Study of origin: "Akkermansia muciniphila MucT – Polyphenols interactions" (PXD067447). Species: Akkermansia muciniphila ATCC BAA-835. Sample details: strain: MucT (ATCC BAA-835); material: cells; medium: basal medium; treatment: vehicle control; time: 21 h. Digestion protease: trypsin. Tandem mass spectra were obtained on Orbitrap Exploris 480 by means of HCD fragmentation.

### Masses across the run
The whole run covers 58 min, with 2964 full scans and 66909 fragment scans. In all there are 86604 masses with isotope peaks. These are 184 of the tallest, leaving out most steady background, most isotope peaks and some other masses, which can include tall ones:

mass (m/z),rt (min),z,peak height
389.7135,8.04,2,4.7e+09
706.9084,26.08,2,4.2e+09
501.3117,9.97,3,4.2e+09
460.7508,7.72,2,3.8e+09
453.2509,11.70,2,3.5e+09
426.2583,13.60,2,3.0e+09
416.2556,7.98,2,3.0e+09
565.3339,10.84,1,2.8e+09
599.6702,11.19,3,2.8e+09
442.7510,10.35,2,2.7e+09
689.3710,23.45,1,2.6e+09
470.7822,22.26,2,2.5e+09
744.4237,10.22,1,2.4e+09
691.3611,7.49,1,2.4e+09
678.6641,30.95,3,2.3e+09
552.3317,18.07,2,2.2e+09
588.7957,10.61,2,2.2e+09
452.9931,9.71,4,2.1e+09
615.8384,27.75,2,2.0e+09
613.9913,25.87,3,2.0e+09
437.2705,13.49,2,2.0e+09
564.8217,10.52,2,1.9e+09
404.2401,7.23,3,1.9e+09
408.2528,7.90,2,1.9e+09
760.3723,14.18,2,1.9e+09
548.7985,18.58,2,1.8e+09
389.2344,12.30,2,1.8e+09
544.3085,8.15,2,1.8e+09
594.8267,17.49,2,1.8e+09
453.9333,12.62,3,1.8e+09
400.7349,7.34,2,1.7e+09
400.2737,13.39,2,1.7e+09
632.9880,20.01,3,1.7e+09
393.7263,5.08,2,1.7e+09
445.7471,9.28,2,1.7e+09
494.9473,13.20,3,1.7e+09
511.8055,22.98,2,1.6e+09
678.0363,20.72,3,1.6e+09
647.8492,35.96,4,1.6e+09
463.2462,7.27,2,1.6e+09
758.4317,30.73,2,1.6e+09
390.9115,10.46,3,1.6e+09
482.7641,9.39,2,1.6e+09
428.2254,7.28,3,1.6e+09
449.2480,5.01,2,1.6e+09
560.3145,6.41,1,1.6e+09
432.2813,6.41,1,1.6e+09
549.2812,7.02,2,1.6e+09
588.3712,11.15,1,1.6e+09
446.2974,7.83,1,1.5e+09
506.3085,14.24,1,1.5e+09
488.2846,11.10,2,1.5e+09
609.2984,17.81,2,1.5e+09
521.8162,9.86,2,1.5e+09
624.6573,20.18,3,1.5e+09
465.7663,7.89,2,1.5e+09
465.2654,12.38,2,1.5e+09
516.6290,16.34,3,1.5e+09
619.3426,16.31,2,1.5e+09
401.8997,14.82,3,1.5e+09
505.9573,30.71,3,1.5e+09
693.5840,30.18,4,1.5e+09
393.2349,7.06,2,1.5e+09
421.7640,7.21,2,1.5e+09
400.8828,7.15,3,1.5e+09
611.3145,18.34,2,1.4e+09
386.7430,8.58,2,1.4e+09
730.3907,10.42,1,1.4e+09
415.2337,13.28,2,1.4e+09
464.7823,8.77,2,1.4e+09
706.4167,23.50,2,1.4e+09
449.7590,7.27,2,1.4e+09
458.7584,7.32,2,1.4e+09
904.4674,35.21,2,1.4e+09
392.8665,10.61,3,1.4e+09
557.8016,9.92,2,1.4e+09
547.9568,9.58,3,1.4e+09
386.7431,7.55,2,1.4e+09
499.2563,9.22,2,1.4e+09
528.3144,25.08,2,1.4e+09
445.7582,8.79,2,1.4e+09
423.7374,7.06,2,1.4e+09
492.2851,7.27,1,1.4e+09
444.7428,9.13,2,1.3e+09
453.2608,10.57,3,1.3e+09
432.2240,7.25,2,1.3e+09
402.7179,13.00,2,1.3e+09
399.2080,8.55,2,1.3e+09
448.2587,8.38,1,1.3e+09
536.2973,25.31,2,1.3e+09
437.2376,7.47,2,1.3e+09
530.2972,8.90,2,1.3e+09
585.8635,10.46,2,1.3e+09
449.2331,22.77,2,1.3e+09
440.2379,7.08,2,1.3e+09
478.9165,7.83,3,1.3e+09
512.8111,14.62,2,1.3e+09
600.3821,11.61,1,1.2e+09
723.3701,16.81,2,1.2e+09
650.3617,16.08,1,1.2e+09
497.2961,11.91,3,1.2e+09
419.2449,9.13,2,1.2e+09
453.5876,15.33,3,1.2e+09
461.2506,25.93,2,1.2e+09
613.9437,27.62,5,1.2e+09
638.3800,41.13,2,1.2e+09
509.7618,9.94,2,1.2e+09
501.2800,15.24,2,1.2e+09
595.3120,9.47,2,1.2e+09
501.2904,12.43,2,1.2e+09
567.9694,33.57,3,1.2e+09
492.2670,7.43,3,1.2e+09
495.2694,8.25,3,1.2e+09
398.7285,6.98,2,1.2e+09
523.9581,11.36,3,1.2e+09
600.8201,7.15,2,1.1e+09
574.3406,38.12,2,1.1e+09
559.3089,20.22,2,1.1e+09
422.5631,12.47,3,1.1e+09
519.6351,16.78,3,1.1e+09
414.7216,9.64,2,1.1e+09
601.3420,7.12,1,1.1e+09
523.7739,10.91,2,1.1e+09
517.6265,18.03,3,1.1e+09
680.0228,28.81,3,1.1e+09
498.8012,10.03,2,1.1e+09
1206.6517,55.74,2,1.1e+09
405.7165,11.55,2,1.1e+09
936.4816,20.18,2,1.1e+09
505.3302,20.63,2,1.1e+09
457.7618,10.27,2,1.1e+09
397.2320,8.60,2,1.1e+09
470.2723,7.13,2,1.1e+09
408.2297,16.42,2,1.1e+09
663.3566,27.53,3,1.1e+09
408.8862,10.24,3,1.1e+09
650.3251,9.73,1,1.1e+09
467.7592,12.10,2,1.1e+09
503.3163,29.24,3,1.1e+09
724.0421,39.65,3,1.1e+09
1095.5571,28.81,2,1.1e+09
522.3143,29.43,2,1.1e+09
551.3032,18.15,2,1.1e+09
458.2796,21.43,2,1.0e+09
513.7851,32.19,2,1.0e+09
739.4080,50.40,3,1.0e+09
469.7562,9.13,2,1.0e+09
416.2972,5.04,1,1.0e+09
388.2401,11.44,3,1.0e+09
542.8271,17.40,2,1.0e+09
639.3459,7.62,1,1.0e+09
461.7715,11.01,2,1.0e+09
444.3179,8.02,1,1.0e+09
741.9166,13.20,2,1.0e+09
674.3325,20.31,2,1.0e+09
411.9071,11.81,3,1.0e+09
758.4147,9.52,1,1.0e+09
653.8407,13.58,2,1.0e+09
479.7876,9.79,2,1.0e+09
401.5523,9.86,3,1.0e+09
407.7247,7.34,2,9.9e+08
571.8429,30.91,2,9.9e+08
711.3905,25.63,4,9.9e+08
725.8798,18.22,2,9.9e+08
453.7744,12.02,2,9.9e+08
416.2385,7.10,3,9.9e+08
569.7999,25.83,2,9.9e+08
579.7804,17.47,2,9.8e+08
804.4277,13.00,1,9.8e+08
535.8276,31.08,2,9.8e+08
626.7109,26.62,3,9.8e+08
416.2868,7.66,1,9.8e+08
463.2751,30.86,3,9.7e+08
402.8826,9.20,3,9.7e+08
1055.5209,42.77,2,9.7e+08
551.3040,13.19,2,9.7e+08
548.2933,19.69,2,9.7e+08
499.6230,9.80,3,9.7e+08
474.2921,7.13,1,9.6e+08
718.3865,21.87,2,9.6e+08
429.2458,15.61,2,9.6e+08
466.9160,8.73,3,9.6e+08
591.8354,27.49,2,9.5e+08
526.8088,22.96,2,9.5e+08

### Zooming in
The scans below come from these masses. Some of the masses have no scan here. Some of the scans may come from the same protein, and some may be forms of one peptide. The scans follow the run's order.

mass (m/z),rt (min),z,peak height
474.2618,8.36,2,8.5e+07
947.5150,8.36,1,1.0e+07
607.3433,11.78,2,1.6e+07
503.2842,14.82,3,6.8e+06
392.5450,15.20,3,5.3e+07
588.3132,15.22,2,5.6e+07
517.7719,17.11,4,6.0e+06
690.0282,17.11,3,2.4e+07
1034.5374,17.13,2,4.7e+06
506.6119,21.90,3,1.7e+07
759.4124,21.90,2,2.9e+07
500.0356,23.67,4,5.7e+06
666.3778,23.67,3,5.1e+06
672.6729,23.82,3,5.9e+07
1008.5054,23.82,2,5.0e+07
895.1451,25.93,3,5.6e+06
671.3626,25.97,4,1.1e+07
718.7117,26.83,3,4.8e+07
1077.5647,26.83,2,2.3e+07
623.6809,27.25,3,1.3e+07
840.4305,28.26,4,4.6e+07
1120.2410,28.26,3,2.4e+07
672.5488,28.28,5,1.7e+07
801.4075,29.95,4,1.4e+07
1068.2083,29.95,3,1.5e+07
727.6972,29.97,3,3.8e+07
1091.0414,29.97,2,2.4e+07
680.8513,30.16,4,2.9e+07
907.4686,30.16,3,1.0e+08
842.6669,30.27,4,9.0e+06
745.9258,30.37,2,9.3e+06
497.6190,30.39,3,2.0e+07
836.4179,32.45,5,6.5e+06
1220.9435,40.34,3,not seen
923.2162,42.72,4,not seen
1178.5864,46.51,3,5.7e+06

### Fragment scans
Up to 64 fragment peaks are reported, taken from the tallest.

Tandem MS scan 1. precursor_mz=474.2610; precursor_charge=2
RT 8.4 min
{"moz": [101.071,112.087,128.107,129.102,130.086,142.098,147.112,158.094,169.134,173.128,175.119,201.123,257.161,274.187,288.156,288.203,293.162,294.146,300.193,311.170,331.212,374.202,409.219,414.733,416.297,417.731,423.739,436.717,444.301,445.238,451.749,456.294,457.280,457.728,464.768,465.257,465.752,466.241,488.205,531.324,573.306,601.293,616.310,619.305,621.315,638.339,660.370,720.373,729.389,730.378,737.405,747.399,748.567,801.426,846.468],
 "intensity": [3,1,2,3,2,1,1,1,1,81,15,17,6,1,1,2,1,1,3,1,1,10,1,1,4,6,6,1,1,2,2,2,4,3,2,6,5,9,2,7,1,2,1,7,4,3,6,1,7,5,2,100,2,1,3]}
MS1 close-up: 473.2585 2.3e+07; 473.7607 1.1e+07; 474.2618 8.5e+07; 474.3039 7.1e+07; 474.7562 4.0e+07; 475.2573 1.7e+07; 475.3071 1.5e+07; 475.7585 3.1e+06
Likeliest peptide: TVSEDRLK 0.99
Fragment assignments: 112.087 is R-NH3 immonium, 129.102 is y1-H2O, 130.086 is y1-NH3, 147.112 is y1, 173.128 is a2, 201.123 is b2, 257.161 is y4-H2O++, 288.156 is b3, 374.202 is y6++, 414.733 is y7-H2O++, 416.297 is y3, 423.739 is y7++, 465.257 is prec-H2O++, 465.752 is prec-NH3++, 531.324 is y4, 660.370 is y5, 729.389 is y6-H2O, 730.378 is y6-NH3, 747.399 is y6, 846.468 is y7

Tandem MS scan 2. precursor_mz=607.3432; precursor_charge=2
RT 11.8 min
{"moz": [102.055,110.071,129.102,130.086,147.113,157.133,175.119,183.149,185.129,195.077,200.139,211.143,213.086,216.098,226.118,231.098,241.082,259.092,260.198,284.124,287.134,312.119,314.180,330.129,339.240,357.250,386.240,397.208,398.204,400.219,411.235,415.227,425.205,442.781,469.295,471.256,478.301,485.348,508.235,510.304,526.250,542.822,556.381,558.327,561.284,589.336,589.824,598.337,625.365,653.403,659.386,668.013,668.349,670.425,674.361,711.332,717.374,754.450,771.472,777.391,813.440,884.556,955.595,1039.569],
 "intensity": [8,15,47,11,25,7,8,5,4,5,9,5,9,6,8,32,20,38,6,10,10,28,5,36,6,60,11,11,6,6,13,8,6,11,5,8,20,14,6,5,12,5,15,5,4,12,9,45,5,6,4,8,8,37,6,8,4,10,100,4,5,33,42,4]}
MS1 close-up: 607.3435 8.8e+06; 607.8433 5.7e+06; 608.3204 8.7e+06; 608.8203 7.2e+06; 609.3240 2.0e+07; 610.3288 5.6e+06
Likeliest peptide: VGNIRLTGNNR 0.90
Fragment assignments: 129.102 is a2, 175.119 is y1, 561.284 is y5, 598.337 is prec-H2O++, 653.403 is b6, 674.361 is y6, 754.450 is b7, 813.440 is y7-NH3, 1039.569 is b10

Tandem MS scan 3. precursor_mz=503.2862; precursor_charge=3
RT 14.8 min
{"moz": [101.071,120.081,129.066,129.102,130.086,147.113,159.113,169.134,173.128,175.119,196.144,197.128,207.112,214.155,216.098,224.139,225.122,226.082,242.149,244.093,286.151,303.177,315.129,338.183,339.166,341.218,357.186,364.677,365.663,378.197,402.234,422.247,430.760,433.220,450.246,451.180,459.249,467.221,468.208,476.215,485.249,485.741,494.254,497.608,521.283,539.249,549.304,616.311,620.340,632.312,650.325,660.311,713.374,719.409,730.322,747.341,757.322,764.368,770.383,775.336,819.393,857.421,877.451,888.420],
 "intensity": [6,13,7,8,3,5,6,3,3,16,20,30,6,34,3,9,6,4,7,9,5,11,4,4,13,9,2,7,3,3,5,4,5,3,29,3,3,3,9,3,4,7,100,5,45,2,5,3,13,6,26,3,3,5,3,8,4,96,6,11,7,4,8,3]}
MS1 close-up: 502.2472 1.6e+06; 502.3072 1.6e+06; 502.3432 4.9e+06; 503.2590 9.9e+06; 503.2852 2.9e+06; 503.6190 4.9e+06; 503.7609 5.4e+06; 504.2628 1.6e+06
Likeliest peptide: RYKVNQVAFGPTK 0.90
Fragment assignments: 101.071 is Q immonium, 120.081 is F immonium, 129.102 is y1-H2O, 130.086 is y1-NH3, 147.113 is y1, 402.234 is y4, 497.608 is prec-NH3+++, 549.304 is y5, 620.340 is y6, 719.409 is y7
Likely interfering peptide: QINEAFQR [z=2] - 175.119 is y1, 242.149 is b2, 303.177 is y2, 450.246 is y3, 521.283 is y4, 650.325 is y5, 764.368 is y6, 877.451 is y7

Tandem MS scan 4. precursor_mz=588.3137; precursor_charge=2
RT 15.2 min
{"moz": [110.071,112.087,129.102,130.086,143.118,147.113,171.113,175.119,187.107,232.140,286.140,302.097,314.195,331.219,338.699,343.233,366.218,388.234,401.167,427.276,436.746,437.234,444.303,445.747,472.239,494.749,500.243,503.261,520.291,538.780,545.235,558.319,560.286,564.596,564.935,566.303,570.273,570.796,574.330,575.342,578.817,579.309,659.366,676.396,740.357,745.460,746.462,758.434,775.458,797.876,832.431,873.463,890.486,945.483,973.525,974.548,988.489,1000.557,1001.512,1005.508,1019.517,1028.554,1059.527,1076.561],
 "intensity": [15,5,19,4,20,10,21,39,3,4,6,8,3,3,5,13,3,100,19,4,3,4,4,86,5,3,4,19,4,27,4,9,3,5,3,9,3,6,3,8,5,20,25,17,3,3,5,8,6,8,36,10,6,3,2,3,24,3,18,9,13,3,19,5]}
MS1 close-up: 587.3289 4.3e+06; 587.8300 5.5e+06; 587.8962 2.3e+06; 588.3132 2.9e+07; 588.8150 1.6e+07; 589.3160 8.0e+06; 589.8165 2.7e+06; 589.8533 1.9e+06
Likeliest peptide: VADDVTMIRR 0.99
Fragment assignments: 112.087 is R-NH3 immonium, 143.118 is a2, 171.113 is b2, 175.119 is y1, 286.140 is b3, 302.097 is int. ADD, 314.195 is y2-NH3, 331.219 is y2, 338.699 is y5++, 388.234 is y6++, 401.167 is b4, 427.276 is y3-NH3, 436.746 is y7-H2O++, 437.234 is y7-NH3++, 444.303 is y3, 445.747 is y7++, 494.749 is y8-NH3++, 503.261 is y8++, 538.780 is y9++, 558.319 is y4-NH3, 575.342 is y4, 579.309 is prec-H2O++, 659.366 is y5-NH3, 676.396 is y5, 758.434 is y6-NH3, 775.458 is y6, 873.463 is y7-NH3, 890.486 is y7, 988.489 is y8-NH3, 1001.512 is b9, 1005.508 is y8, 1059.527 is y9-NH3, 1076.561 is y9

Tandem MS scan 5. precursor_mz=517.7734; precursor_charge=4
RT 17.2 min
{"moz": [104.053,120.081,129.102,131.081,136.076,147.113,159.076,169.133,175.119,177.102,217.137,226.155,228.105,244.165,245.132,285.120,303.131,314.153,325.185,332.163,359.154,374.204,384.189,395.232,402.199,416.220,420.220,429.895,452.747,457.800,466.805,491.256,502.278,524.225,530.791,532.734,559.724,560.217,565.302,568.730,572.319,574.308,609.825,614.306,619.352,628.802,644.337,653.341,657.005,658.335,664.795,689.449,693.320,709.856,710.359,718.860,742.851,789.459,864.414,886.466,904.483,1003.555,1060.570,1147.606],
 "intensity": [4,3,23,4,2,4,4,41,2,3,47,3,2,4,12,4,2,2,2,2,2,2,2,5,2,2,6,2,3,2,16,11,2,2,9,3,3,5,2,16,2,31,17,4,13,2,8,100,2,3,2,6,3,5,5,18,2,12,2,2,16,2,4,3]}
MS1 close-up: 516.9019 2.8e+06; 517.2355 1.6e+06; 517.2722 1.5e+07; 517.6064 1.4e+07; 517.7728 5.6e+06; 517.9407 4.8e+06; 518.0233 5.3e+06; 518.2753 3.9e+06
Likeliest peptide: VKLDKVEYFDAGKGNEQK 0.90
Fragment assignments: 120.081 is F immonium, 129.102 is y1-H2O, 136.076 is Y immonium, 147.113 is y1, 416.220 is y8++, 614.306 is y16+++, 628.802 is y11++, 657.005 is y17+++, 693.320 is y12++, 742.851 is y13++, 864.414 is y15++
Likely interfering peptide: LMSASGVDGIKAGTSR [z=3] - 175.119 is y1, 245.132 is b2, 332.163 is b3, 420.220 is y4, 491.256 is y5, 619.352 is y6, 789.459 is y8, 904.483 is y9, 1003.555 is y10, 1060.570 is y11, 1147.606 is y12

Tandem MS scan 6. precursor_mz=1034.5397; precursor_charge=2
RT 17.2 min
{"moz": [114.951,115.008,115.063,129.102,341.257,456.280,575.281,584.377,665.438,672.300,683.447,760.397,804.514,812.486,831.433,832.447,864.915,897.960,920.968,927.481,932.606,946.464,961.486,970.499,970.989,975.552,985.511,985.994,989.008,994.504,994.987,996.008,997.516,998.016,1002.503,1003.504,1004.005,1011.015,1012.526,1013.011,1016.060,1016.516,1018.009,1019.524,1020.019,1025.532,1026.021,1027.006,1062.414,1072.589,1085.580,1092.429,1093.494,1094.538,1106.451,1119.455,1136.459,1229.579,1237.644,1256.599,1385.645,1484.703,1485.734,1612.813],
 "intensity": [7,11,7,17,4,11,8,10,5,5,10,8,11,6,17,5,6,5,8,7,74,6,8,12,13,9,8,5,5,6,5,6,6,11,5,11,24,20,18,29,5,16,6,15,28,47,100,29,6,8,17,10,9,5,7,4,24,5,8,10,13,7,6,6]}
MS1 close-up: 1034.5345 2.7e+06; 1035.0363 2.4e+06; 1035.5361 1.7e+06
Likeliest peptide: VKLDKVEYFDAGKGNEQK 0.99
Fragment assignments: 129.102 is y1-H2O, 341.257 is b3, 456.280 is b4, 575.281 is y5, 584.377 is b5, 665.438 is b6-H2O, 683.447 is b6, 760.397 is y7, 812.486 is b7, 831.433 is y8, 920.968 is y16++, 946.464 is y9, 961.486 is b17++, 975.552 is b8, 1025.532 is prec-H2O++, 1026.021 is prec-NH3++, 1237.644 is b10, 1256.599 is y11, 1385.645 is y12, 1484.703 is y13, 1612.813 is y14

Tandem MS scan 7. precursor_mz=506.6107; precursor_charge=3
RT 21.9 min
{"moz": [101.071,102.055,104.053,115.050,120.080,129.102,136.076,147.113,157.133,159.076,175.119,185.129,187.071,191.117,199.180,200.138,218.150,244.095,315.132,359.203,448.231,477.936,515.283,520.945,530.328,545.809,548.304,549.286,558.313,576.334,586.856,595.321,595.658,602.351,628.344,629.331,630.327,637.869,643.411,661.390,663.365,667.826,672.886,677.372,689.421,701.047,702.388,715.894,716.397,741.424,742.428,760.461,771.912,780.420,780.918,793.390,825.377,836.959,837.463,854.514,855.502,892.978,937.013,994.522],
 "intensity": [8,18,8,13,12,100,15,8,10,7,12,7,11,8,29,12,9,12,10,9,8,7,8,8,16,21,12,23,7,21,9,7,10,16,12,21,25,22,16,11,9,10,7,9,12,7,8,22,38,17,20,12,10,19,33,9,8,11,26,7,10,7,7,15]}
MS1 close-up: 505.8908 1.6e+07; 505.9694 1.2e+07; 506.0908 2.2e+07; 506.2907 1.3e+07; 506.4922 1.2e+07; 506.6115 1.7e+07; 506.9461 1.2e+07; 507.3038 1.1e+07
Likeliest peptide: GGEALSDKALSSAIAK 0.99
Fragment assignments: 102.055 is E immonium, 115.050 is b2, 129.102 is y1-H2O, 147.113 is y1, 200.138 is y2-H2O, 218.150 is y2, 244.095 is b3, 315.132 is b4, 545.809 is y11++, 576.334 is y6, 602.351 is y12++, 637.869 is y13++, 689.421 is y7, 702.388 is y14++, 760.461 is y8

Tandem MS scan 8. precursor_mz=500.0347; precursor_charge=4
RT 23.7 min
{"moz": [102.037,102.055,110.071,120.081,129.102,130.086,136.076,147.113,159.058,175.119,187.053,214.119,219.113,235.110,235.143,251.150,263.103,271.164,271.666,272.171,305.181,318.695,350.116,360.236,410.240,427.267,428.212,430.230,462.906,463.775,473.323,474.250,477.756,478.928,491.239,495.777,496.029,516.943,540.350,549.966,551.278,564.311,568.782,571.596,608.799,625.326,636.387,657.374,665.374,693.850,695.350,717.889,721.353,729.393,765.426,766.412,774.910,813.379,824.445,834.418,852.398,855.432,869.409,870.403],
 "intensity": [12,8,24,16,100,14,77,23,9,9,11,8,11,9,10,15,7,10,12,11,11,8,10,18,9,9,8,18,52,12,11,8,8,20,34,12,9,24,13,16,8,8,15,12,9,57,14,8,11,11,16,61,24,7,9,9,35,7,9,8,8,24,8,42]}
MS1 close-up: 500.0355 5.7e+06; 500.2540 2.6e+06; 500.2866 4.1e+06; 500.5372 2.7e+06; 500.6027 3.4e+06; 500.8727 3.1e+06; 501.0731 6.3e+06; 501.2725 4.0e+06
Likeliest peptide: KANIIKIDFVGNEHISAK 0.99
Fragment assignments: 102.055 is E immonium, 110.071 is H immonium, 120.081 is F immonium, 129.102 is y1-H2O, 130.086 is y1-NH3, 147.113 is y1, 305.181 is y3, 410.240 is b4-NH3, 427.267 is b4, 428.212 is y8++, 477.756 is y9++, 495.777 is prec-NH3++++, 496.029 is prec-NH3++++ isotope, 540.350 is b5, 551.278 is y10++, 608.799 is y11++, 657.374 is b12++, 729.393 is y13++, 855.432 is y8

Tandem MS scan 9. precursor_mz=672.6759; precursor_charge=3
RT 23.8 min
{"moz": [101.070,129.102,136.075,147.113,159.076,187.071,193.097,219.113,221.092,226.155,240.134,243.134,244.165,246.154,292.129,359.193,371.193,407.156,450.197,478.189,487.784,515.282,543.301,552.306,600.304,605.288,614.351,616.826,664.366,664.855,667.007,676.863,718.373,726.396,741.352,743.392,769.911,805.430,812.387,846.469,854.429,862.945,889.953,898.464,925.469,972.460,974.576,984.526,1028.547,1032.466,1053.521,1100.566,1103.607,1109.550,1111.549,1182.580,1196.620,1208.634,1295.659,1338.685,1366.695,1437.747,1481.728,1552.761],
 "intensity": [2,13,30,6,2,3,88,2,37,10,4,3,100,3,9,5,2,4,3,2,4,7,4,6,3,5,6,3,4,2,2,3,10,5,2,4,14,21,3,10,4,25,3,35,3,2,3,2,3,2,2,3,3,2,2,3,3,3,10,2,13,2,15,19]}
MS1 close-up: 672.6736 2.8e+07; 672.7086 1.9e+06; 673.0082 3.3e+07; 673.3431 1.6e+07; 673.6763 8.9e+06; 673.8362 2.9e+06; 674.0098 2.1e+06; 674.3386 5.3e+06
Likeliest peptide: GYADASVRPDIQEVGVDPK 0.99
Fragment assignments: 101.070 is Q immonium, 129.102 is y1-H2O, 136.075 is Y immonium, 147.113 is y1, 159.076 is int. AS, 187.071 is int. AD, 193.097 is a2, 221.092 is b2, 226.155 is y2-H2O, 244.165 is y2, 292.129 is b3, 359.193 is y3, 371.193 is int. IQE, 407.156 is b4, 450.197 is a5, 478.189 is b5, 515.282 is y5, 614.351 is y6, 676.863 is y12++, 726.396 is y13++, 743.392 is y7, 769.911 is y14++, 805.430 is y15++, 854.429 is y8-NH3, 862.945 is y16++, 889.953 is y17-NH3++, 898.464 is y17++, 984.526 is y9, 1032.466 is b10, 1196.620 is y11

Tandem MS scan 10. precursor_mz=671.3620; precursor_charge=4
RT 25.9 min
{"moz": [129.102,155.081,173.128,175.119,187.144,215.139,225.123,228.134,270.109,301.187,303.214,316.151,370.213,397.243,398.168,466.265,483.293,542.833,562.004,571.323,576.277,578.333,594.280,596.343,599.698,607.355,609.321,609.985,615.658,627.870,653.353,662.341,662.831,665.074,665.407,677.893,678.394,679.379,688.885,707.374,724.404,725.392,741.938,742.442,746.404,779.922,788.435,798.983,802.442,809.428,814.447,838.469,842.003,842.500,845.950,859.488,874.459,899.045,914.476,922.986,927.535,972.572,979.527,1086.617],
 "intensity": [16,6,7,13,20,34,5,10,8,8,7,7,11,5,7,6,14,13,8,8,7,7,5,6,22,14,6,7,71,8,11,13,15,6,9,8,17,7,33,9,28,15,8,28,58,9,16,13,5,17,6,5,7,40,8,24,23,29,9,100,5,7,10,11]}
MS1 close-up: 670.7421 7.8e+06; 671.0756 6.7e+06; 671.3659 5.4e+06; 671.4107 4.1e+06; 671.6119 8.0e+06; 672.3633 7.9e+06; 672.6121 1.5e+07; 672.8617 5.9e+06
Likeliest peptide: ELGPGTGLLPGDQAYEGRPVKSVSVR 0.90
Fragment assignments: 155.081 is int. GP, 175.119 is y1, 215.139 is a2, 225.123 is b2-H2O, 270.109 is int. PGD, 398.168 is int. PGDQ, 542.833 is y10++, 607.355 is y11++, 615.658 is y17+++, 653.353 is y18+++, 688.885 is y12++, 707.374 is b8-H2O, 724.404 is y13++, 779.922 is y14-NH3++, 788.435 is y14++, 838.469 is b9, 845.950 is y15++, 874.459 is y16++, 914.476 is y17-NH3++, 922.986 is y17++, 979.527 is y18++

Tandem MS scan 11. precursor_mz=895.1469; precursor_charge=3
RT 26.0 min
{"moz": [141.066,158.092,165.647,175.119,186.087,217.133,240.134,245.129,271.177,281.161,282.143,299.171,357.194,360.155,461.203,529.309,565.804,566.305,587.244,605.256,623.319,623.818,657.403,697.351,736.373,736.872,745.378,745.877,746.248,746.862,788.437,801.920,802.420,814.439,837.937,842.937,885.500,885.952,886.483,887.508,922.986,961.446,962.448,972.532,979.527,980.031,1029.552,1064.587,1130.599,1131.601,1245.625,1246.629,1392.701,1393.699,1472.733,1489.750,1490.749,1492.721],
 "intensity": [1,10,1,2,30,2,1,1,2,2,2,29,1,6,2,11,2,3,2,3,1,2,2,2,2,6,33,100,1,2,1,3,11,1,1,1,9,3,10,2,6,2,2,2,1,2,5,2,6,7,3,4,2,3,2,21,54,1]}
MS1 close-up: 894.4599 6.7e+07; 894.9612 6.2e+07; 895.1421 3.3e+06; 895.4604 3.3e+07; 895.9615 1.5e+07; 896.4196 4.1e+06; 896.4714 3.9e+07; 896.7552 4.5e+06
Likeliest peptide: ELGPGTGLLPGDQAYEGRPVKSVSVR at M+1 0.60
Fragment assignments: 158.092 is y1-NH3, 175.119 is y1, 282.143 is b3-H2O, 529.309 is y5-H2O, 657.403 is y6-H2O, 788.437 is y14++, 922.986 is y17++, 979.527 is y18++, 980.031 is y18++ isotope, 1064.587 is y20++

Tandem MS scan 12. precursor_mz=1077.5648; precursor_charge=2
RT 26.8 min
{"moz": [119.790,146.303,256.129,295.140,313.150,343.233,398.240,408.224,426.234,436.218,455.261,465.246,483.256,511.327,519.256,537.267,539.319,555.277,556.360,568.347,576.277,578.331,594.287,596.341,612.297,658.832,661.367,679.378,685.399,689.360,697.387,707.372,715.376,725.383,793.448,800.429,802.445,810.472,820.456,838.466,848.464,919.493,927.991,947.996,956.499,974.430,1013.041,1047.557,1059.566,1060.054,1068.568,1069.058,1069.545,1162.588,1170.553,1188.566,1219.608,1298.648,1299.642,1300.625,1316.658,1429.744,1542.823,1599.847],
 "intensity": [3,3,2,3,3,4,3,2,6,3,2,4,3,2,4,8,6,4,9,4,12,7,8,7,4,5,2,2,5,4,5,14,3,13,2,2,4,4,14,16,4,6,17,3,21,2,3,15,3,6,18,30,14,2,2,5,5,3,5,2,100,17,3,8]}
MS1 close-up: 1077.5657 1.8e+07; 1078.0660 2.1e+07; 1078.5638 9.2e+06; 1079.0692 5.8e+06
Relative to scan 10, the neutral mass is about 528.30 Da lighter. Recurring here: that scan's b9. Shifted by that mass, divided by the ion's charge: scan 10's y17++ to 658.832 (y12++ here), y18++ to 715.376 (y13++ here).
Likeliest peptide: ELGPGTGLLPGDQAYEGRPVK 0.99
Fragment assignments: 256.129 is int. PGT, 313.150 is int. GPGT, 343.233 is y3, 426.234 is int. PGTGL, 436.218 is b5-H2O, 537.267 is b6-H2O, 539.319 is int. PGTGLL, 555.277 is b6, 556.360 is y5, 594.287 is b7-H2O, 612.297 is b7, 658.832 is y12++, 685.399 is y6, 697.387 is a8, 707.372 is b8-H2O, 715.376 is y13++, 725.383 is b8, 800.429 is y15++, 810.472 is a9, 820.456 is b9-H2O, 838.466 is b9, 848.464 is y7, 919.493 is y8, 927.991 is y18++, 956.499 is y19++, 1013.041 is y20++, 1047.557 is y9, 1069.058 is prec-NH3++, 1162.588 is y10, 1219.608 is y11, 1298.648 is y12-H2O, 1299.642 is y12-NH3, 1316.658 is y12, 1429.744 is y13, 1542.823 is y14, 1599.847 is y15

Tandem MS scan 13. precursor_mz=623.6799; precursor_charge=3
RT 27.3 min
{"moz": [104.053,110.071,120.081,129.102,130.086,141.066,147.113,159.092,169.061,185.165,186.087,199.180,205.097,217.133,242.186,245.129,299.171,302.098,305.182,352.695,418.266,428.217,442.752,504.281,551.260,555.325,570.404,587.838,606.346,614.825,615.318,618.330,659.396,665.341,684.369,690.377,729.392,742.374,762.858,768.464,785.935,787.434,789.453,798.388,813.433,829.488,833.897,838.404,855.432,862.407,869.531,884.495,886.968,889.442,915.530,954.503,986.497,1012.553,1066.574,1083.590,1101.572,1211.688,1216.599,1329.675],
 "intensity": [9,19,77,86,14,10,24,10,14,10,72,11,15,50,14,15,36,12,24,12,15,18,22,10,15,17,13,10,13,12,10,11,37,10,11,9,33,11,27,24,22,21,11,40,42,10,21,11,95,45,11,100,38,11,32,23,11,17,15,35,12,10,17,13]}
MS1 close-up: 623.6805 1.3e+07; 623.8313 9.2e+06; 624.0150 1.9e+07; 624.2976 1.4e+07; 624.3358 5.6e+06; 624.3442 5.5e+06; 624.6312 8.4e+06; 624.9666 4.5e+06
Against scan 8, this peptide measures about 128.09 Da lighter. Recurring here: that scan's y1, y3, y8, y8++ and y13++. Shifted by that mass: that scan's b4 to 299.171 (b3 here).
Likeliest peptide: ANIIKIDFVGNEHISAK 0.99
Fragment assignments: 110.071 is H immonium, 120.081 is F immonium, 129.102 is y1-H2O, 130.086 is y1-NH3, 147.113 is y1, 169.061 is b2-NH3, 186.087 is b2, 242.186 is int. IK, 299.171 is b3, 305.182 is y3, 418.266 is y4, 428.217 is y8++, 504.281 is int. KIDF, 555.325 is y5, 665.341 is y12++, 684.369 is y6, 729.392 is y13++, 768.464 is b7, 785.935 is y14++, 838.404 is y8-NH3, 855.432 is y8, 915.530 is b8, 954.503 is y9, 1101.572 is y10, 1216.599 is y11, 1329.675 is y12

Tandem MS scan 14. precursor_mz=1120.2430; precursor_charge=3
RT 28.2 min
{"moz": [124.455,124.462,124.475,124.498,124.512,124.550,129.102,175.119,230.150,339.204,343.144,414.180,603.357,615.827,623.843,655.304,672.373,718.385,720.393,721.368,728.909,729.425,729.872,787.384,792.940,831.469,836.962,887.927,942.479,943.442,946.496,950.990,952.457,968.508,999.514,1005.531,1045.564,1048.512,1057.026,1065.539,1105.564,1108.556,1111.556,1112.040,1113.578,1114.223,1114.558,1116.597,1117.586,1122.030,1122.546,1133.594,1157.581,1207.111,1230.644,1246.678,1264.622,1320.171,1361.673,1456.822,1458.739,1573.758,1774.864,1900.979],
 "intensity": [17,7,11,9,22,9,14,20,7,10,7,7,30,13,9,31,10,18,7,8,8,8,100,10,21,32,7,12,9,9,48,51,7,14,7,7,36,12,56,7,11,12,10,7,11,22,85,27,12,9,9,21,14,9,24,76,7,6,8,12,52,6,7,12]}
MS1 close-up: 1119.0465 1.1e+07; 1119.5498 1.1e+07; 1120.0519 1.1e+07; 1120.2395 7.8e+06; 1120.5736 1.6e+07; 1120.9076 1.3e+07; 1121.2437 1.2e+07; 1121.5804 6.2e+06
Likeliest peptide: TKDYVIRQELPLQSNDPMNAVDLDTAQKR 0.99
Fragment assignments: 175.119 is y1, 230.150 is b2, 339.204 is int. PLQ, 343.144 is int. PMN, 414.180 is int. PMNA, 603.357 is y5, 615.827 is y11++, 623.843 is b10++, 655.304 is int. PLQSND, 672.373 is b11++, 718.385 is y6, 720.393 is b6, 728.909 is b12++, 729.872 is y13++, 787.384 is y14++, 792.940 is b13++, 831.469 is y7, 887.927 is y16++, 942.479 is b16-NH3++, 943.442 is y17-NH3++, 946.496 is y8, 950.990 is b16++, 999.514 is b17++, 1045.564 is y9, 1048.512 is y19-NH3++, 1057.026 is y19++, 1114.558 is prec-NH3+++, 1116.597 is y10, 1133.594 is b9, 1157.581 is b20++, 1207.111 is b21++, 1230.644 is y11, 1246.678 is b10, 1264.622 is b22++, 1320.171 is y23++, 1361.673 is y12, 1456.822 is b12, 1458.739 is y13, 1573.758 is y14, 1900.979 is b16

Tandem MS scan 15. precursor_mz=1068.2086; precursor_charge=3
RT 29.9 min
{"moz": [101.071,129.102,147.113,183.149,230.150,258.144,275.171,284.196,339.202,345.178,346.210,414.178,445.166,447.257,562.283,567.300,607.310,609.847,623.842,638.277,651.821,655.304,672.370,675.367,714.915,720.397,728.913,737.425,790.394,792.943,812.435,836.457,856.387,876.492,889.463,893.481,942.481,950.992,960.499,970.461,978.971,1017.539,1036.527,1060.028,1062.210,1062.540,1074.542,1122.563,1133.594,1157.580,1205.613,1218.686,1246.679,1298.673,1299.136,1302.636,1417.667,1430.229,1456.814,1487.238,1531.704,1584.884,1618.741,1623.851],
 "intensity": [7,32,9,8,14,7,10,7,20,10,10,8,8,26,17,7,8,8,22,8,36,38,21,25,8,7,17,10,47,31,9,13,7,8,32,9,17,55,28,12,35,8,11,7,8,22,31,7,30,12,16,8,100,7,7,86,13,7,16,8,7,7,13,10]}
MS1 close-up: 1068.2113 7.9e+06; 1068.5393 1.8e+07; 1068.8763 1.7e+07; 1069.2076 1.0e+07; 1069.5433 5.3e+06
Relative to scan 14, this peptide measures about 156.10 Da lighter. Recurring here: scan 14's b10, b10++, b11++, b12, b12++, b13++, b16++ and b20++. Shifted by that mass: scan 14's y5 to 447.257 (y4 here), y6 to 562.283 (y5 here), y7 to 675.367 (y6 here), y8 to 790.394 (y7 here), y9 to 889.463 (y8 here).
Likeliest peptide: TKDYVIRQELPLQSNDPMNAVDLDTAQK 0.99
Fragment assignments: 101.071 is Q immonium, 129.102 is y1-H2O, 147.113 is y1, 230.150 is b2, 258.144 is y2-NH3, 275.171 is y2, 339.202 is int. PLQ, 345.178 is b3, 346.210 is y3, 414.178 is int. PMNA, 445.166 is int. QSND, 447.257 is y4, 562.283 is y5, 567.300 is b9++, 607.310 is b5, 623.842 is b10++, 651.821 is y12++, 655.304 is int. PLQSND, 672.370 is b11++, 675.367 is y6, 720.397 is b6, 728.913 is b12++, 790.394 is y7, 792.943 is b13++, 836.457 is b14++, 876.492 is b7, 889.463 is y8, 893.481 is b15++, 942.481 is y9-H2O, 950.992 is b16++, 960.499 is y9, 970.461 is y18-NH3++, 978.971 is y18++, 1062.210 is prec-H2O+++, 1062.540 is prec-NH3+++, 1074.542 is y10, 1133.594 is b9, 1157.580 is b20++, 1218.686 is a10, 1246.679 is b10, 1302.636 is y12, 1417.667 is y13, 1456.814 is b12, 1487.238 is y26++, 1531.704 is y14, 1584.884 is b13, 1618.741 is y15

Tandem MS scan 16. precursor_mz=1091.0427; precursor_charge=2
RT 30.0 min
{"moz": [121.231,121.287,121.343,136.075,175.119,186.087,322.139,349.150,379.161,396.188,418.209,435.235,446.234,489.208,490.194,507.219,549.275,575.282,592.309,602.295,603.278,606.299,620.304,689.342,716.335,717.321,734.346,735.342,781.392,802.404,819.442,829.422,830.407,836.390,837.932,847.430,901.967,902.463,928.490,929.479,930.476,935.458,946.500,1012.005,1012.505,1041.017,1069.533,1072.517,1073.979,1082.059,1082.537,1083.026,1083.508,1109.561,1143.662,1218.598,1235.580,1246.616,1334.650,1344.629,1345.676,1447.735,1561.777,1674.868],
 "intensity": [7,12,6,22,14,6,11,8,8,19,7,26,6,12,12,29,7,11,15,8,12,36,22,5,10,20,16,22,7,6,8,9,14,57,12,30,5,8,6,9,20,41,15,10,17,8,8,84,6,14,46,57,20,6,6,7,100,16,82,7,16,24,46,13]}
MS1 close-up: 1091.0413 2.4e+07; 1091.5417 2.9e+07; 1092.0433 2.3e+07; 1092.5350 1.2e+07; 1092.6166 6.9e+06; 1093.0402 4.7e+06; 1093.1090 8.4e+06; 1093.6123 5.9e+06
Likeliest peptide: TGYGQINIVYHVTEGNPYR 0.99
Fragment assignments: 136.075 is Y immonium, 175.119 is y1, 186.087 is int. GQ, 322.139 is b3, 349.150 is int. YGQ, 379.161 is b4, 418.209 is y3-NH3, 435.235 is y3, 489.208 is b5-H2O, 490.194 is b5-NH3, 507.219 is b5, 549.275 is y4, 592.309 is a6, 602.295 is b6-H2O, 603.278 is b6-NH3, 606.299 is y5, 620.304 is b6, 716.335 is b7-H2O, 717.321 is b7-NH3, 734.346 is b7, 735.342 is y6, 781.392 is y13++, 829.422 is b8-H2O, 830.407 is b8-NH3, 836.390 is y7, 837.932 is y14++, 847.430 is b8, 901.967 is y15++, 902.463 is y15++ isotope, 928.490 is b9-H2O, 929.479 is b9-NH3, 930.476 is y16++, 935.458 is y8, 946.500 is b9, 1012.005 is y17++, 1012.505 is y17++ isotope, 1072.517 is y9, 1109.561 is b10, 1235.580 is y10, 1246.616 is b11, 1334.650 is y11, 1447.735 is y12, 1561.777 is y13, 1674.868 is y14

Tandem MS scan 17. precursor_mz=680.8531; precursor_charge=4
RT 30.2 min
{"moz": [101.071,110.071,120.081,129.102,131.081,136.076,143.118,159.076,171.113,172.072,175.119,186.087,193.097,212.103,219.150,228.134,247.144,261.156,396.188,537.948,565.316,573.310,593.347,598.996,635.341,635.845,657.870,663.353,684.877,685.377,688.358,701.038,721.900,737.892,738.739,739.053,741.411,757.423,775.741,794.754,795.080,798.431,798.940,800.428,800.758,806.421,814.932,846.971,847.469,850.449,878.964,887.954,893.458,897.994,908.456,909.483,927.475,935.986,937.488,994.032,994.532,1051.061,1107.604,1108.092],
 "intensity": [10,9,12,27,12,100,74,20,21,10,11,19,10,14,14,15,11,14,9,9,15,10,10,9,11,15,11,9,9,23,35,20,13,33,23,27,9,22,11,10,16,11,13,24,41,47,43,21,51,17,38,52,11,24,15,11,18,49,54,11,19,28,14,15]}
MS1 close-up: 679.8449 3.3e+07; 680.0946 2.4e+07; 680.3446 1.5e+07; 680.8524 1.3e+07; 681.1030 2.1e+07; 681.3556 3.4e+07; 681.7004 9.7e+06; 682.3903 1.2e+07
Compared with scan 16, the neutral mass is about 539.31 Da heavier. Recurring here: that scan's y1. Moved by the same mass, divided by the ion's charge: scan 16's y13++ to 1051.061 (y18++ here), y14++ to 1107.604 (y19++ here).
Likeliest peptide: TGYGQINIVYHVTEGNPYRVGNIR 0.99
Fragment assignments: 101.071 is Q immonium, 110.071 is H immonium, 131.081 is a2, 136.076 is Y immonium, 159.076 is b2, 175.119 is y1, 537.948 is y14+++, 573.310 is y10++, 688.358 is y12++, 701.038 is y18+++, 737.892 is y13++, 738.739 is y19+++, 800.428 is y21+++, 800.758 is y21+++ isotope, 806.421 is y14++, 887.954 is y15++, 937.488 is y16++, 994.032 is y17++, 994.532 is y17++ isotope, 1051.061 is y18++, 1107.604 is y19++

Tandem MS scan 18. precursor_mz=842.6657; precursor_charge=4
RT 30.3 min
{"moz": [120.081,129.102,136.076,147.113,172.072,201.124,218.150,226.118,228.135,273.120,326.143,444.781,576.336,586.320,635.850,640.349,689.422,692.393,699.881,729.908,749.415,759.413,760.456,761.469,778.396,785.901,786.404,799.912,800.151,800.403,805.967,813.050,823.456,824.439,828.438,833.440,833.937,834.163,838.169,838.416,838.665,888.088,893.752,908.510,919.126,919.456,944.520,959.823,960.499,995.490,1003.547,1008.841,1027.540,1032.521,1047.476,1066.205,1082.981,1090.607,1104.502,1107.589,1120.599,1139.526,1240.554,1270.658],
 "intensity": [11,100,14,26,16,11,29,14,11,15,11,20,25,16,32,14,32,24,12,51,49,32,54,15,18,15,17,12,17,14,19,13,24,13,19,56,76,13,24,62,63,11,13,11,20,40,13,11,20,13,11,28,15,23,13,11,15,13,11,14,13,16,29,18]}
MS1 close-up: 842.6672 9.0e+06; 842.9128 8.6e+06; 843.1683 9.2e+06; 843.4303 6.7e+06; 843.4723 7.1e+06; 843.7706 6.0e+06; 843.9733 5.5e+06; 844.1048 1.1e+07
Against scan 7, this peptide measures about 1849.82 Da heavier. Recurring here: scan 7's y1, y2, y6, y7 and y8.
Likeliest peptide: GNTAFDNRDLSEECGLKGGEALSDKALSSAIAK 0.99
Fragment assignments: 120.081 is F immonium, 129.102 is y1-H2O, 147.113 is y1, 172.072 is b2, 201.124 is y2-NH3, 218.150 is y2, 273.120 is b3, 326.143 is b4-H2O, 444.781 is y9++, 576.336 is y6, 640.349 is y20+++, 689.422 is y7, 759.413 is y16++, 760.456 is y8, 823.456 is y17++, 838.169 is prec-H2O++++, 838.416 is prec-NH3++++, 838.665 is prec-NH3++++ isotope, 893.752 is b26+++, 908.510 is y19++, 959.823 is y28+++, 1008.841 is y29+++, 1032.521 is y30+++, 1047.476 is b20++, 1066.205 is y31+++, 1082.981 is b21++, 1090.607 is y11, 1104.502 is b10, 1139.526 is b22++, 1240.554 is b24++

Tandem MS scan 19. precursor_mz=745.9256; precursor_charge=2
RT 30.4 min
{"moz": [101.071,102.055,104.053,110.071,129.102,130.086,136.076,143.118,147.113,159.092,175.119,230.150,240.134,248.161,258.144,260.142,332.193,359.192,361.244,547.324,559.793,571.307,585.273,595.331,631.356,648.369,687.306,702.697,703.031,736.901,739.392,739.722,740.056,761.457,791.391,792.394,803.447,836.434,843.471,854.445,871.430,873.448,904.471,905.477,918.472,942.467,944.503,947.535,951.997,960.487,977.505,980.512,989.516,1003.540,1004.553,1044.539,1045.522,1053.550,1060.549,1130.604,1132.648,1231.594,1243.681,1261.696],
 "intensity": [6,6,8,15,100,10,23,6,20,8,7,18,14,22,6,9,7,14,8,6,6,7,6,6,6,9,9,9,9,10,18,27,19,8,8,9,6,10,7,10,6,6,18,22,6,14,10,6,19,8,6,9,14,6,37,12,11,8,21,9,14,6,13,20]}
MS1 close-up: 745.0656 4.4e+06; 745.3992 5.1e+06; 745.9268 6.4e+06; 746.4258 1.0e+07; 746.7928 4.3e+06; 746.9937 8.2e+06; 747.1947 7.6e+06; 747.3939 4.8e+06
Likeliest peptide: TKEKGWLTWITK 0.99
Fragment assignments: 102.055 is E immonium, 129.102 is y1-H2O, 130.086 is y1-NH3, 147.113 is y1, 159.092 is W immonium, 230.150 is b2, 248.161 is y2, 359.192 is b3, 361.244 is y3, 547.324 is y4, 631.356 is y10++, 648.369 is y5, 761.457 is y6, 843.471 is b7, 947.535 is y7, 1004.553 is y8, 1130.604 is b9, 1132.648 is y9, 1243.681 is b10, 1261.696 is y10
Likely interfering peptide: GIMKAADSVVEELK [z=2] - 803.447 is y7, 873.448 is b9, 918.472 is y8, 989.516 is y9, 1060.549 is y10

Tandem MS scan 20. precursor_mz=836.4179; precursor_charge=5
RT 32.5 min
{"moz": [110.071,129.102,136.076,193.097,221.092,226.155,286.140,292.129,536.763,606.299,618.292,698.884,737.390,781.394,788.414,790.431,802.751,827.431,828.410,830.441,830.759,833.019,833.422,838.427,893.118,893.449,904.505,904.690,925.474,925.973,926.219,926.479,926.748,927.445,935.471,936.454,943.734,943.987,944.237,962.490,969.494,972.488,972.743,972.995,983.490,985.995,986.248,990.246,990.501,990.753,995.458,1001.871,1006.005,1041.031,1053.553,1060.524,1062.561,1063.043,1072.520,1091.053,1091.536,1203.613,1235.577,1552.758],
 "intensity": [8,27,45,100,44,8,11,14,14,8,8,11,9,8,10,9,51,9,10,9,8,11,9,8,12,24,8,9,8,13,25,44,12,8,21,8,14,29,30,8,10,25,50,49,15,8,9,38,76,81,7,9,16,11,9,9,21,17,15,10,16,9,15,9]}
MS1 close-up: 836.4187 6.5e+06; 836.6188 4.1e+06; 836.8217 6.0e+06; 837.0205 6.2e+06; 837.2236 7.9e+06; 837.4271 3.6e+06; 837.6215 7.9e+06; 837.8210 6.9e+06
Relative to scan 16, the neutral mass is about 1996.98 Da heavier. Shared peaks include that scan's y5, y9, y10 and y13++.
Likeliest peptide: GYADASVRPDIQEVGVDPKTGYGQINIVYHVTEGNPYR 0.90
Fragment assignments: 110.071 is H immonium, 136.076 is Y immonium, 193.097 is a2, 221.092 is b2, 226.155 is int. PK, 286.140 is int. EVG, 292.129 is b3, 536.763 is y9++, 606.299 is y5, 618.292 is y10++, 781.394 is y13++, 802.751 is y21+++, 833.019 is prec-NH3^5, 893.118 is y24+++, 893.449 is y15-NH3++, 990.501 is b19-H2O++, 1041.031 is b20-H2O++, 1072.520 is y9, 1091.053 is y19++, 1203.613 is y21++, 1235.577 is y10

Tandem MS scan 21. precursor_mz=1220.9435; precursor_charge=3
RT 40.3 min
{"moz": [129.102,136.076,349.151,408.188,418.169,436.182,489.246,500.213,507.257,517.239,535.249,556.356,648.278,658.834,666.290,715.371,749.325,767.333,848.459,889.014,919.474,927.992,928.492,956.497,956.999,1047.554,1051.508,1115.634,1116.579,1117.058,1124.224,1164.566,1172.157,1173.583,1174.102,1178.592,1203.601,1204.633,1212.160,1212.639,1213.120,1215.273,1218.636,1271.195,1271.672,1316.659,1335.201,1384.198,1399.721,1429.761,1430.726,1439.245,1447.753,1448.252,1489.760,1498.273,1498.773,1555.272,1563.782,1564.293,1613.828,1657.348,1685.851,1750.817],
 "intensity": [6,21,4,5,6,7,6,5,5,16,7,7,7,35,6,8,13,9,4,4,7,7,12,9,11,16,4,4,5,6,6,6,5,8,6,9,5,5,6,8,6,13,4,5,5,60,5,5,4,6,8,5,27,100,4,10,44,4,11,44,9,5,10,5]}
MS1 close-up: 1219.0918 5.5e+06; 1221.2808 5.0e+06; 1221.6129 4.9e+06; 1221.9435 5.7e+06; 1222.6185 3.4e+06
Relative to scan 12, the neutral mass is about 1506.69 Da heavier. Recurring here: that scan's y7, y9, y12, y12++, y13, y13++, y18++ and y19++.
Likeliest peptide: GAYGSVMTPEQVMRELGPGTGLLPGDQAYEGRPVK 0.90
Fragment assignments: 129.102 is y1-H2O, 136.076 is Y immonium, 349.151 is b4, 408.188 is a5, 418.169 is b5-H2O, 436.182 is b5, 507.257 is a6, 517.239 is b6-H2O, 535.249 is b6, 556.356 is y5, 648.278 is b7-H2O, 658.834 is y12++, 666.290 is b7, 715.371 is y13++, 749.325 is b8-H2O, 767.333 is b8, 848.459 is y7, 919.474 is y18-NH3++, 927.992 is y18++, 928.492 is y18++ isotope, 956.497 is y19++, 956.999 is y19++ isotope, 1047.554 is y9, 1164.566 is b23-NH3++, 1212.639 is y23-NH3++, 1215.273 is prec-NH3+++, 1316.659 is y12, 1429.761 is y13, 1439.245 is y27-NH3++, 1447.753 is y27++, 1489.760 is y28-NH3++, 1498.273 is y28++, 1555.272 is y29-NH3++, 1563.782 is y29++

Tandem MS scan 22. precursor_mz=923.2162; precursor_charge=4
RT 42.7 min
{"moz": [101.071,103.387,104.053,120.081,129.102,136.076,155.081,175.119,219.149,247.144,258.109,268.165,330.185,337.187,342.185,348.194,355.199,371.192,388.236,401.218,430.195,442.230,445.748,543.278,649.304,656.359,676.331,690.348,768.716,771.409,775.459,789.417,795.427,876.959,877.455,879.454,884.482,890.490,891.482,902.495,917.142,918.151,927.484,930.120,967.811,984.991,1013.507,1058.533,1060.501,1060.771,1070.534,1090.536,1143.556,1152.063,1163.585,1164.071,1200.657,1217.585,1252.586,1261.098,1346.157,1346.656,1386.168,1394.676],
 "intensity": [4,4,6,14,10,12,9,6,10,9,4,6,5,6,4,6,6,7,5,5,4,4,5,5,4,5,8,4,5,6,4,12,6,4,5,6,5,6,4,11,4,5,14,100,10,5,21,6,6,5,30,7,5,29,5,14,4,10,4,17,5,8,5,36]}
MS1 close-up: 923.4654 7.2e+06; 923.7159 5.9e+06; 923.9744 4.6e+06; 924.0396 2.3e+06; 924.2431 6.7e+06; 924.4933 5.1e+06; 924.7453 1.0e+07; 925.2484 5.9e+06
Compared with scan 4, this peptide measures about 2514.22 Da heavier. The peaks in common include that scan's y1, y6, y6++, y7 and y7++.
Likeliest peptide: VFTAQELIPGLSMYNGDTYSAQKVADDVTMIRR 0.99
Fragment assignments: 101.071 is Q immonium, 104.053 is M immonium, 120.081 is F immonium, 136.076 is Y immonium, 155.081 is int. PG, 175.119 is y1, 219.149 is a2, 247.144 is b2, 258.109 is int. QE, 268.165 is int. IPG, 330.185 is b3-H2O, 348.194 is b3, 355.199 is int. PGLS, 371.192 is int. QEL, 388.236 is y6++, 401.218 is b4-H2O, 430.195 is int. TAQE, 442.230 is int. AQEL, 445.748 is y7++, 649.304 is int. PGLSMY, 676.331 is b6, 771.409 is b7-H2O, 775.459 is y6, 789.417 is b7, 795.427 is y14++, 876.959 is y15++, 877.455 is y15++ isotope, 884.482 is b8-H2O, 890.490 is y7, 902.495 is b8, 927.484 is y16++, 930.120 is y25+++, 967.811 is y26+++, 984.991 is y17++, 1013.507 is y18++, 1058.533 is y9-H2O, 1070.534 is y19++, 1143.556 is y20-NH3++, 1152.063 is y20++, 1217.585 is y21++, 1252.586 is y22-NH3++, 1261.098 is y22++, 1346.157 is y24++, 1346.656 is y24++ isotope, 1386.168 is y25-NH3++, 1394.676 is y25++

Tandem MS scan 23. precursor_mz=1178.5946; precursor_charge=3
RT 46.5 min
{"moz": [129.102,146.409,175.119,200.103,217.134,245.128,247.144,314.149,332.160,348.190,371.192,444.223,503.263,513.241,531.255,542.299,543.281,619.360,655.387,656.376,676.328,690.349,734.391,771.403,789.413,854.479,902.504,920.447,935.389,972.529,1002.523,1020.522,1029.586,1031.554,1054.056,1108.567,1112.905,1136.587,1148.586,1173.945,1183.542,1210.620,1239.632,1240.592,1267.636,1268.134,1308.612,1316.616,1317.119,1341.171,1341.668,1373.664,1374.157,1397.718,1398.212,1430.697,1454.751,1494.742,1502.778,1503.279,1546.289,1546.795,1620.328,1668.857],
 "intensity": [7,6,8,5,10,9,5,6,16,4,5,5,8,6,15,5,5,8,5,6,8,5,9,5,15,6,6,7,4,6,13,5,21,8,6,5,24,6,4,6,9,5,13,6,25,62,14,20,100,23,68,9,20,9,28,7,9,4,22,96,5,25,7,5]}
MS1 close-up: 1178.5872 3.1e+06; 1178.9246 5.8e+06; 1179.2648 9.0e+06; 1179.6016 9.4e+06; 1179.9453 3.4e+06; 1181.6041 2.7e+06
Relative to scan 22, the neutral mass is about 156.07 Da lighter. Shared peaks include scan 22's b2, b3, b6, b7, b8 and y1. Shifted by that mass, divided by the ion's charge: scan 22's y25++ to 1316.616 (y24++ here).
Likeliest peptide: VFTAQELIPGLSMYNGDTYSAQKVADDVTMIR 0.90
Fragment assignments: 175.119 is y1, 247.144 is b2, 348.190 is b3, 503.263 is y4-NH3, 619.360 is y5, 676.328 is b6, 734.391 is y6, 771.403 is b7-H2O, 789.413 is b7, 902.504 is b8, 920.447 is y8, 1316.616 is y24++
Likely interfering peptide: AGAPFSPLLFGGGQEYGLRSGTENVPGIIGFGAAAR [z=3] - 200.103 is b3, 444.223 is b5, 531.255 is b6, 854.479 is b9, 1029.586 is y11

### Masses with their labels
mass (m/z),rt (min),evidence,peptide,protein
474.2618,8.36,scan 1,TVSEDRLK,Outer membrane protein assembly factor BamA (B2UQZ4)
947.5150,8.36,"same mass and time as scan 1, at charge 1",TVSEDRLK,Outer membrane protein assembly factor BamA (B2UQZ4)
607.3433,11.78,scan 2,VGNIRLTGNNR,Outer membrane protein assembly factor BamA (B2UQZ4)
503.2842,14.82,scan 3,RYKVNQVAFGPTK,Outer membrane protein assembly factor BamA (B2UQZ4)
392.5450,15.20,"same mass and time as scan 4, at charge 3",VADDVTMIRR,Outer membrane protein assembly factor BamA (B2UQZ4)
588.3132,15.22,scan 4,VADDVTMIRR,Outer membrane protein assembly factor BamA (B2UQZ4)
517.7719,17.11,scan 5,VKLDKVEYFDAGKGNEQK,Outer membrane protein assembly factor BamA (B2UQZ4)
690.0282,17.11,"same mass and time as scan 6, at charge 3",VKLDKVEYFDAGKGNEQK,Outer membrane protein assembly factor BamA (B2UQZ4)
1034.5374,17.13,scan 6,VKLDKVEYFDAGKGNEQK,Outer membrane protein assembly factor BamA (B2UQZ4)
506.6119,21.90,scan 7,GGEALSDKALSSAIAK,Outer membrane protein assembly factor BamA (B2UQZ4)
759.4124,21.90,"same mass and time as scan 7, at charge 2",GGEALSDKALSSAIAK,Outer membrane protein assembly factor BamA (B2UQZ4)
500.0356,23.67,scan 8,KANIIKIDFVGNEHISAK,Outer membrane protein assembly factor BamA (B2UQZ4)
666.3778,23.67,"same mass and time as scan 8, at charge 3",KANIIKIDFVGNEHISAK,Outer membrane protein assembly factor BamA (B2UQZ4)
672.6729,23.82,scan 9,GYADASVRPDIQEVGVDPK,Outer membrane protein assembly factor BamA (B2UQZ4)
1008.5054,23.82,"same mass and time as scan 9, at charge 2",GYADASVRPDIQEVGVDPK,Outer membrane protein assembly factor BamA (B2UQZ4)
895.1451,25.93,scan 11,ELGPGTGLLPGDQAYEGRPVKSVSVR at M+1 (uncertain),"Outer membrane protein assembly factor BamA (B2UQZ4), if the peptide is right"
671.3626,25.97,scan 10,ELGPGTGLLPGDQAYEGRPVKSVSVR,Outer membrane protein assembly factor BamA (B2UQZ4)
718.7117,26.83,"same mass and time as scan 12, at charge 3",ELGPGTGLLPGDQAYEGRPVK,Outer membrane protein assembly factor BamA (B2UQZ4)
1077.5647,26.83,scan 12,ELGPGTGLLPGDQAYEGRPVK,Outer membrane protein assembly factor BamA (B2UQZ4)
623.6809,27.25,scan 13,ANIIKIDFVGNEHISAK,Outer membrane protein assembly factor BamA (B2UQZ4)
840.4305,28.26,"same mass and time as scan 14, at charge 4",TKDYVIRQELPLQSNDPMNAVDLDTAQKR,Outer membrane protein assembly factor BamA (B2UQZ4)
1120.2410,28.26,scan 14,TKDYVIRQELPLQSNDPMNAVDLDTAQKR,Outer membrane protein assembly factor BamA (B2UQZ4)
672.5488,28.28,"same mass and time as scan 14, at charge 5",TKDYVIRQELPLQSNDPMNAVDLDTAQKR,Outer membrane protein assembly factor BamA (B2UQZ4)
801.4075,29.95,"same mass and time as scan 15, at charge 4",TKDYVIRQELPLQSNDPMNAVDLDTAQK,Outer membrane protein assembly factor BamA (B2UQZ4)
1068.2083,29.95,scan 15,TKDYVIRQELPLQSNDPMNAVDLDTAQK,Outer membrane protein assembly factor BamA (B2UQZ4)
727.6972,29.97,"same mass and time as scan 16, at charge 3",TGYGQINIVYHVTEGNPYR,Outer membrane protein assembly factor BamA (B2UQZ4)
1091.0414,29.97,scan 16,TGYGQINIVYHVTEGNPYR,Outer membrane protein assembly factor BamA (B2UQZ4)
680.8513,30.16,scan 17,TGYGQINIVYHVTEGNPYRVGNIR,Outer membrane protein assembly factor BamA (B2UQZ4)
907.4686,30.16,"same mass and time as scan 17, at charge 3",TGYGQINIVYHVTEGNPYRVGNIR,Outer membrane protein assembly factor BamA (B2UQZ4)
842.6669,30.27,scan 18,GNTAFDNRDLSEECGLKGGEALSDKALSSAIAK,Outer membrane protein assembly factor BamA (B2UQZ4)
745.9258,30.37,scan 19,TKEKGWLTWITK,Outer membrane protein assembly factor BamA (B2UQZ4)
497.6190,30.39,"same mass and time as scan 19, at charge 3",TKEKGWLTWITK,Outer membrane protein assembly factor BamA (B2UQZ4)
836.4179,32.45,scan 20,GYADASVRPDIQEVGVDPKTGYGQINIVYHVTEGNPYR,Outer membrane protein assembly factor BamA (B2UQZ4)
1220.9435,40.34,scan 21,GAYGSVMTPEQVMRELGPGTGLLPGDQAYEGRPVK,Outer membrane protein assembly factor BamA (B2UQZ4)
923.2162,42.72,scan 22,VFTAQELIPGLSMYNGDTYSAQKVADDVTMIRR,Outer membrane protein assembly factor BamA (B2UQZ4)
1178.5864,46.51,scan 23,VFTAQELIPGLSMYNGDTYSAQKVADDVTMIR,Outer membrane protein assembly factor BamA (B2UQZ4)

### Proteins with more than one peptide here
- Scans 1, 2, 3, 4, 5, 6, 7, 8, 9, 10, 12, 13, 14, 15, 16, 17, 18, 19, 20, 21, 22 and 23: 21 peptides of Outer membrane protein assembly factor BamA (Amuc_1053, B2UQZ4). These scans cover residues 30-69, 76-83, 146-178, 217-234, 242-253, 281-298, 310-355 and 361-438 of its 807 residues. Scan 11 may belong here too.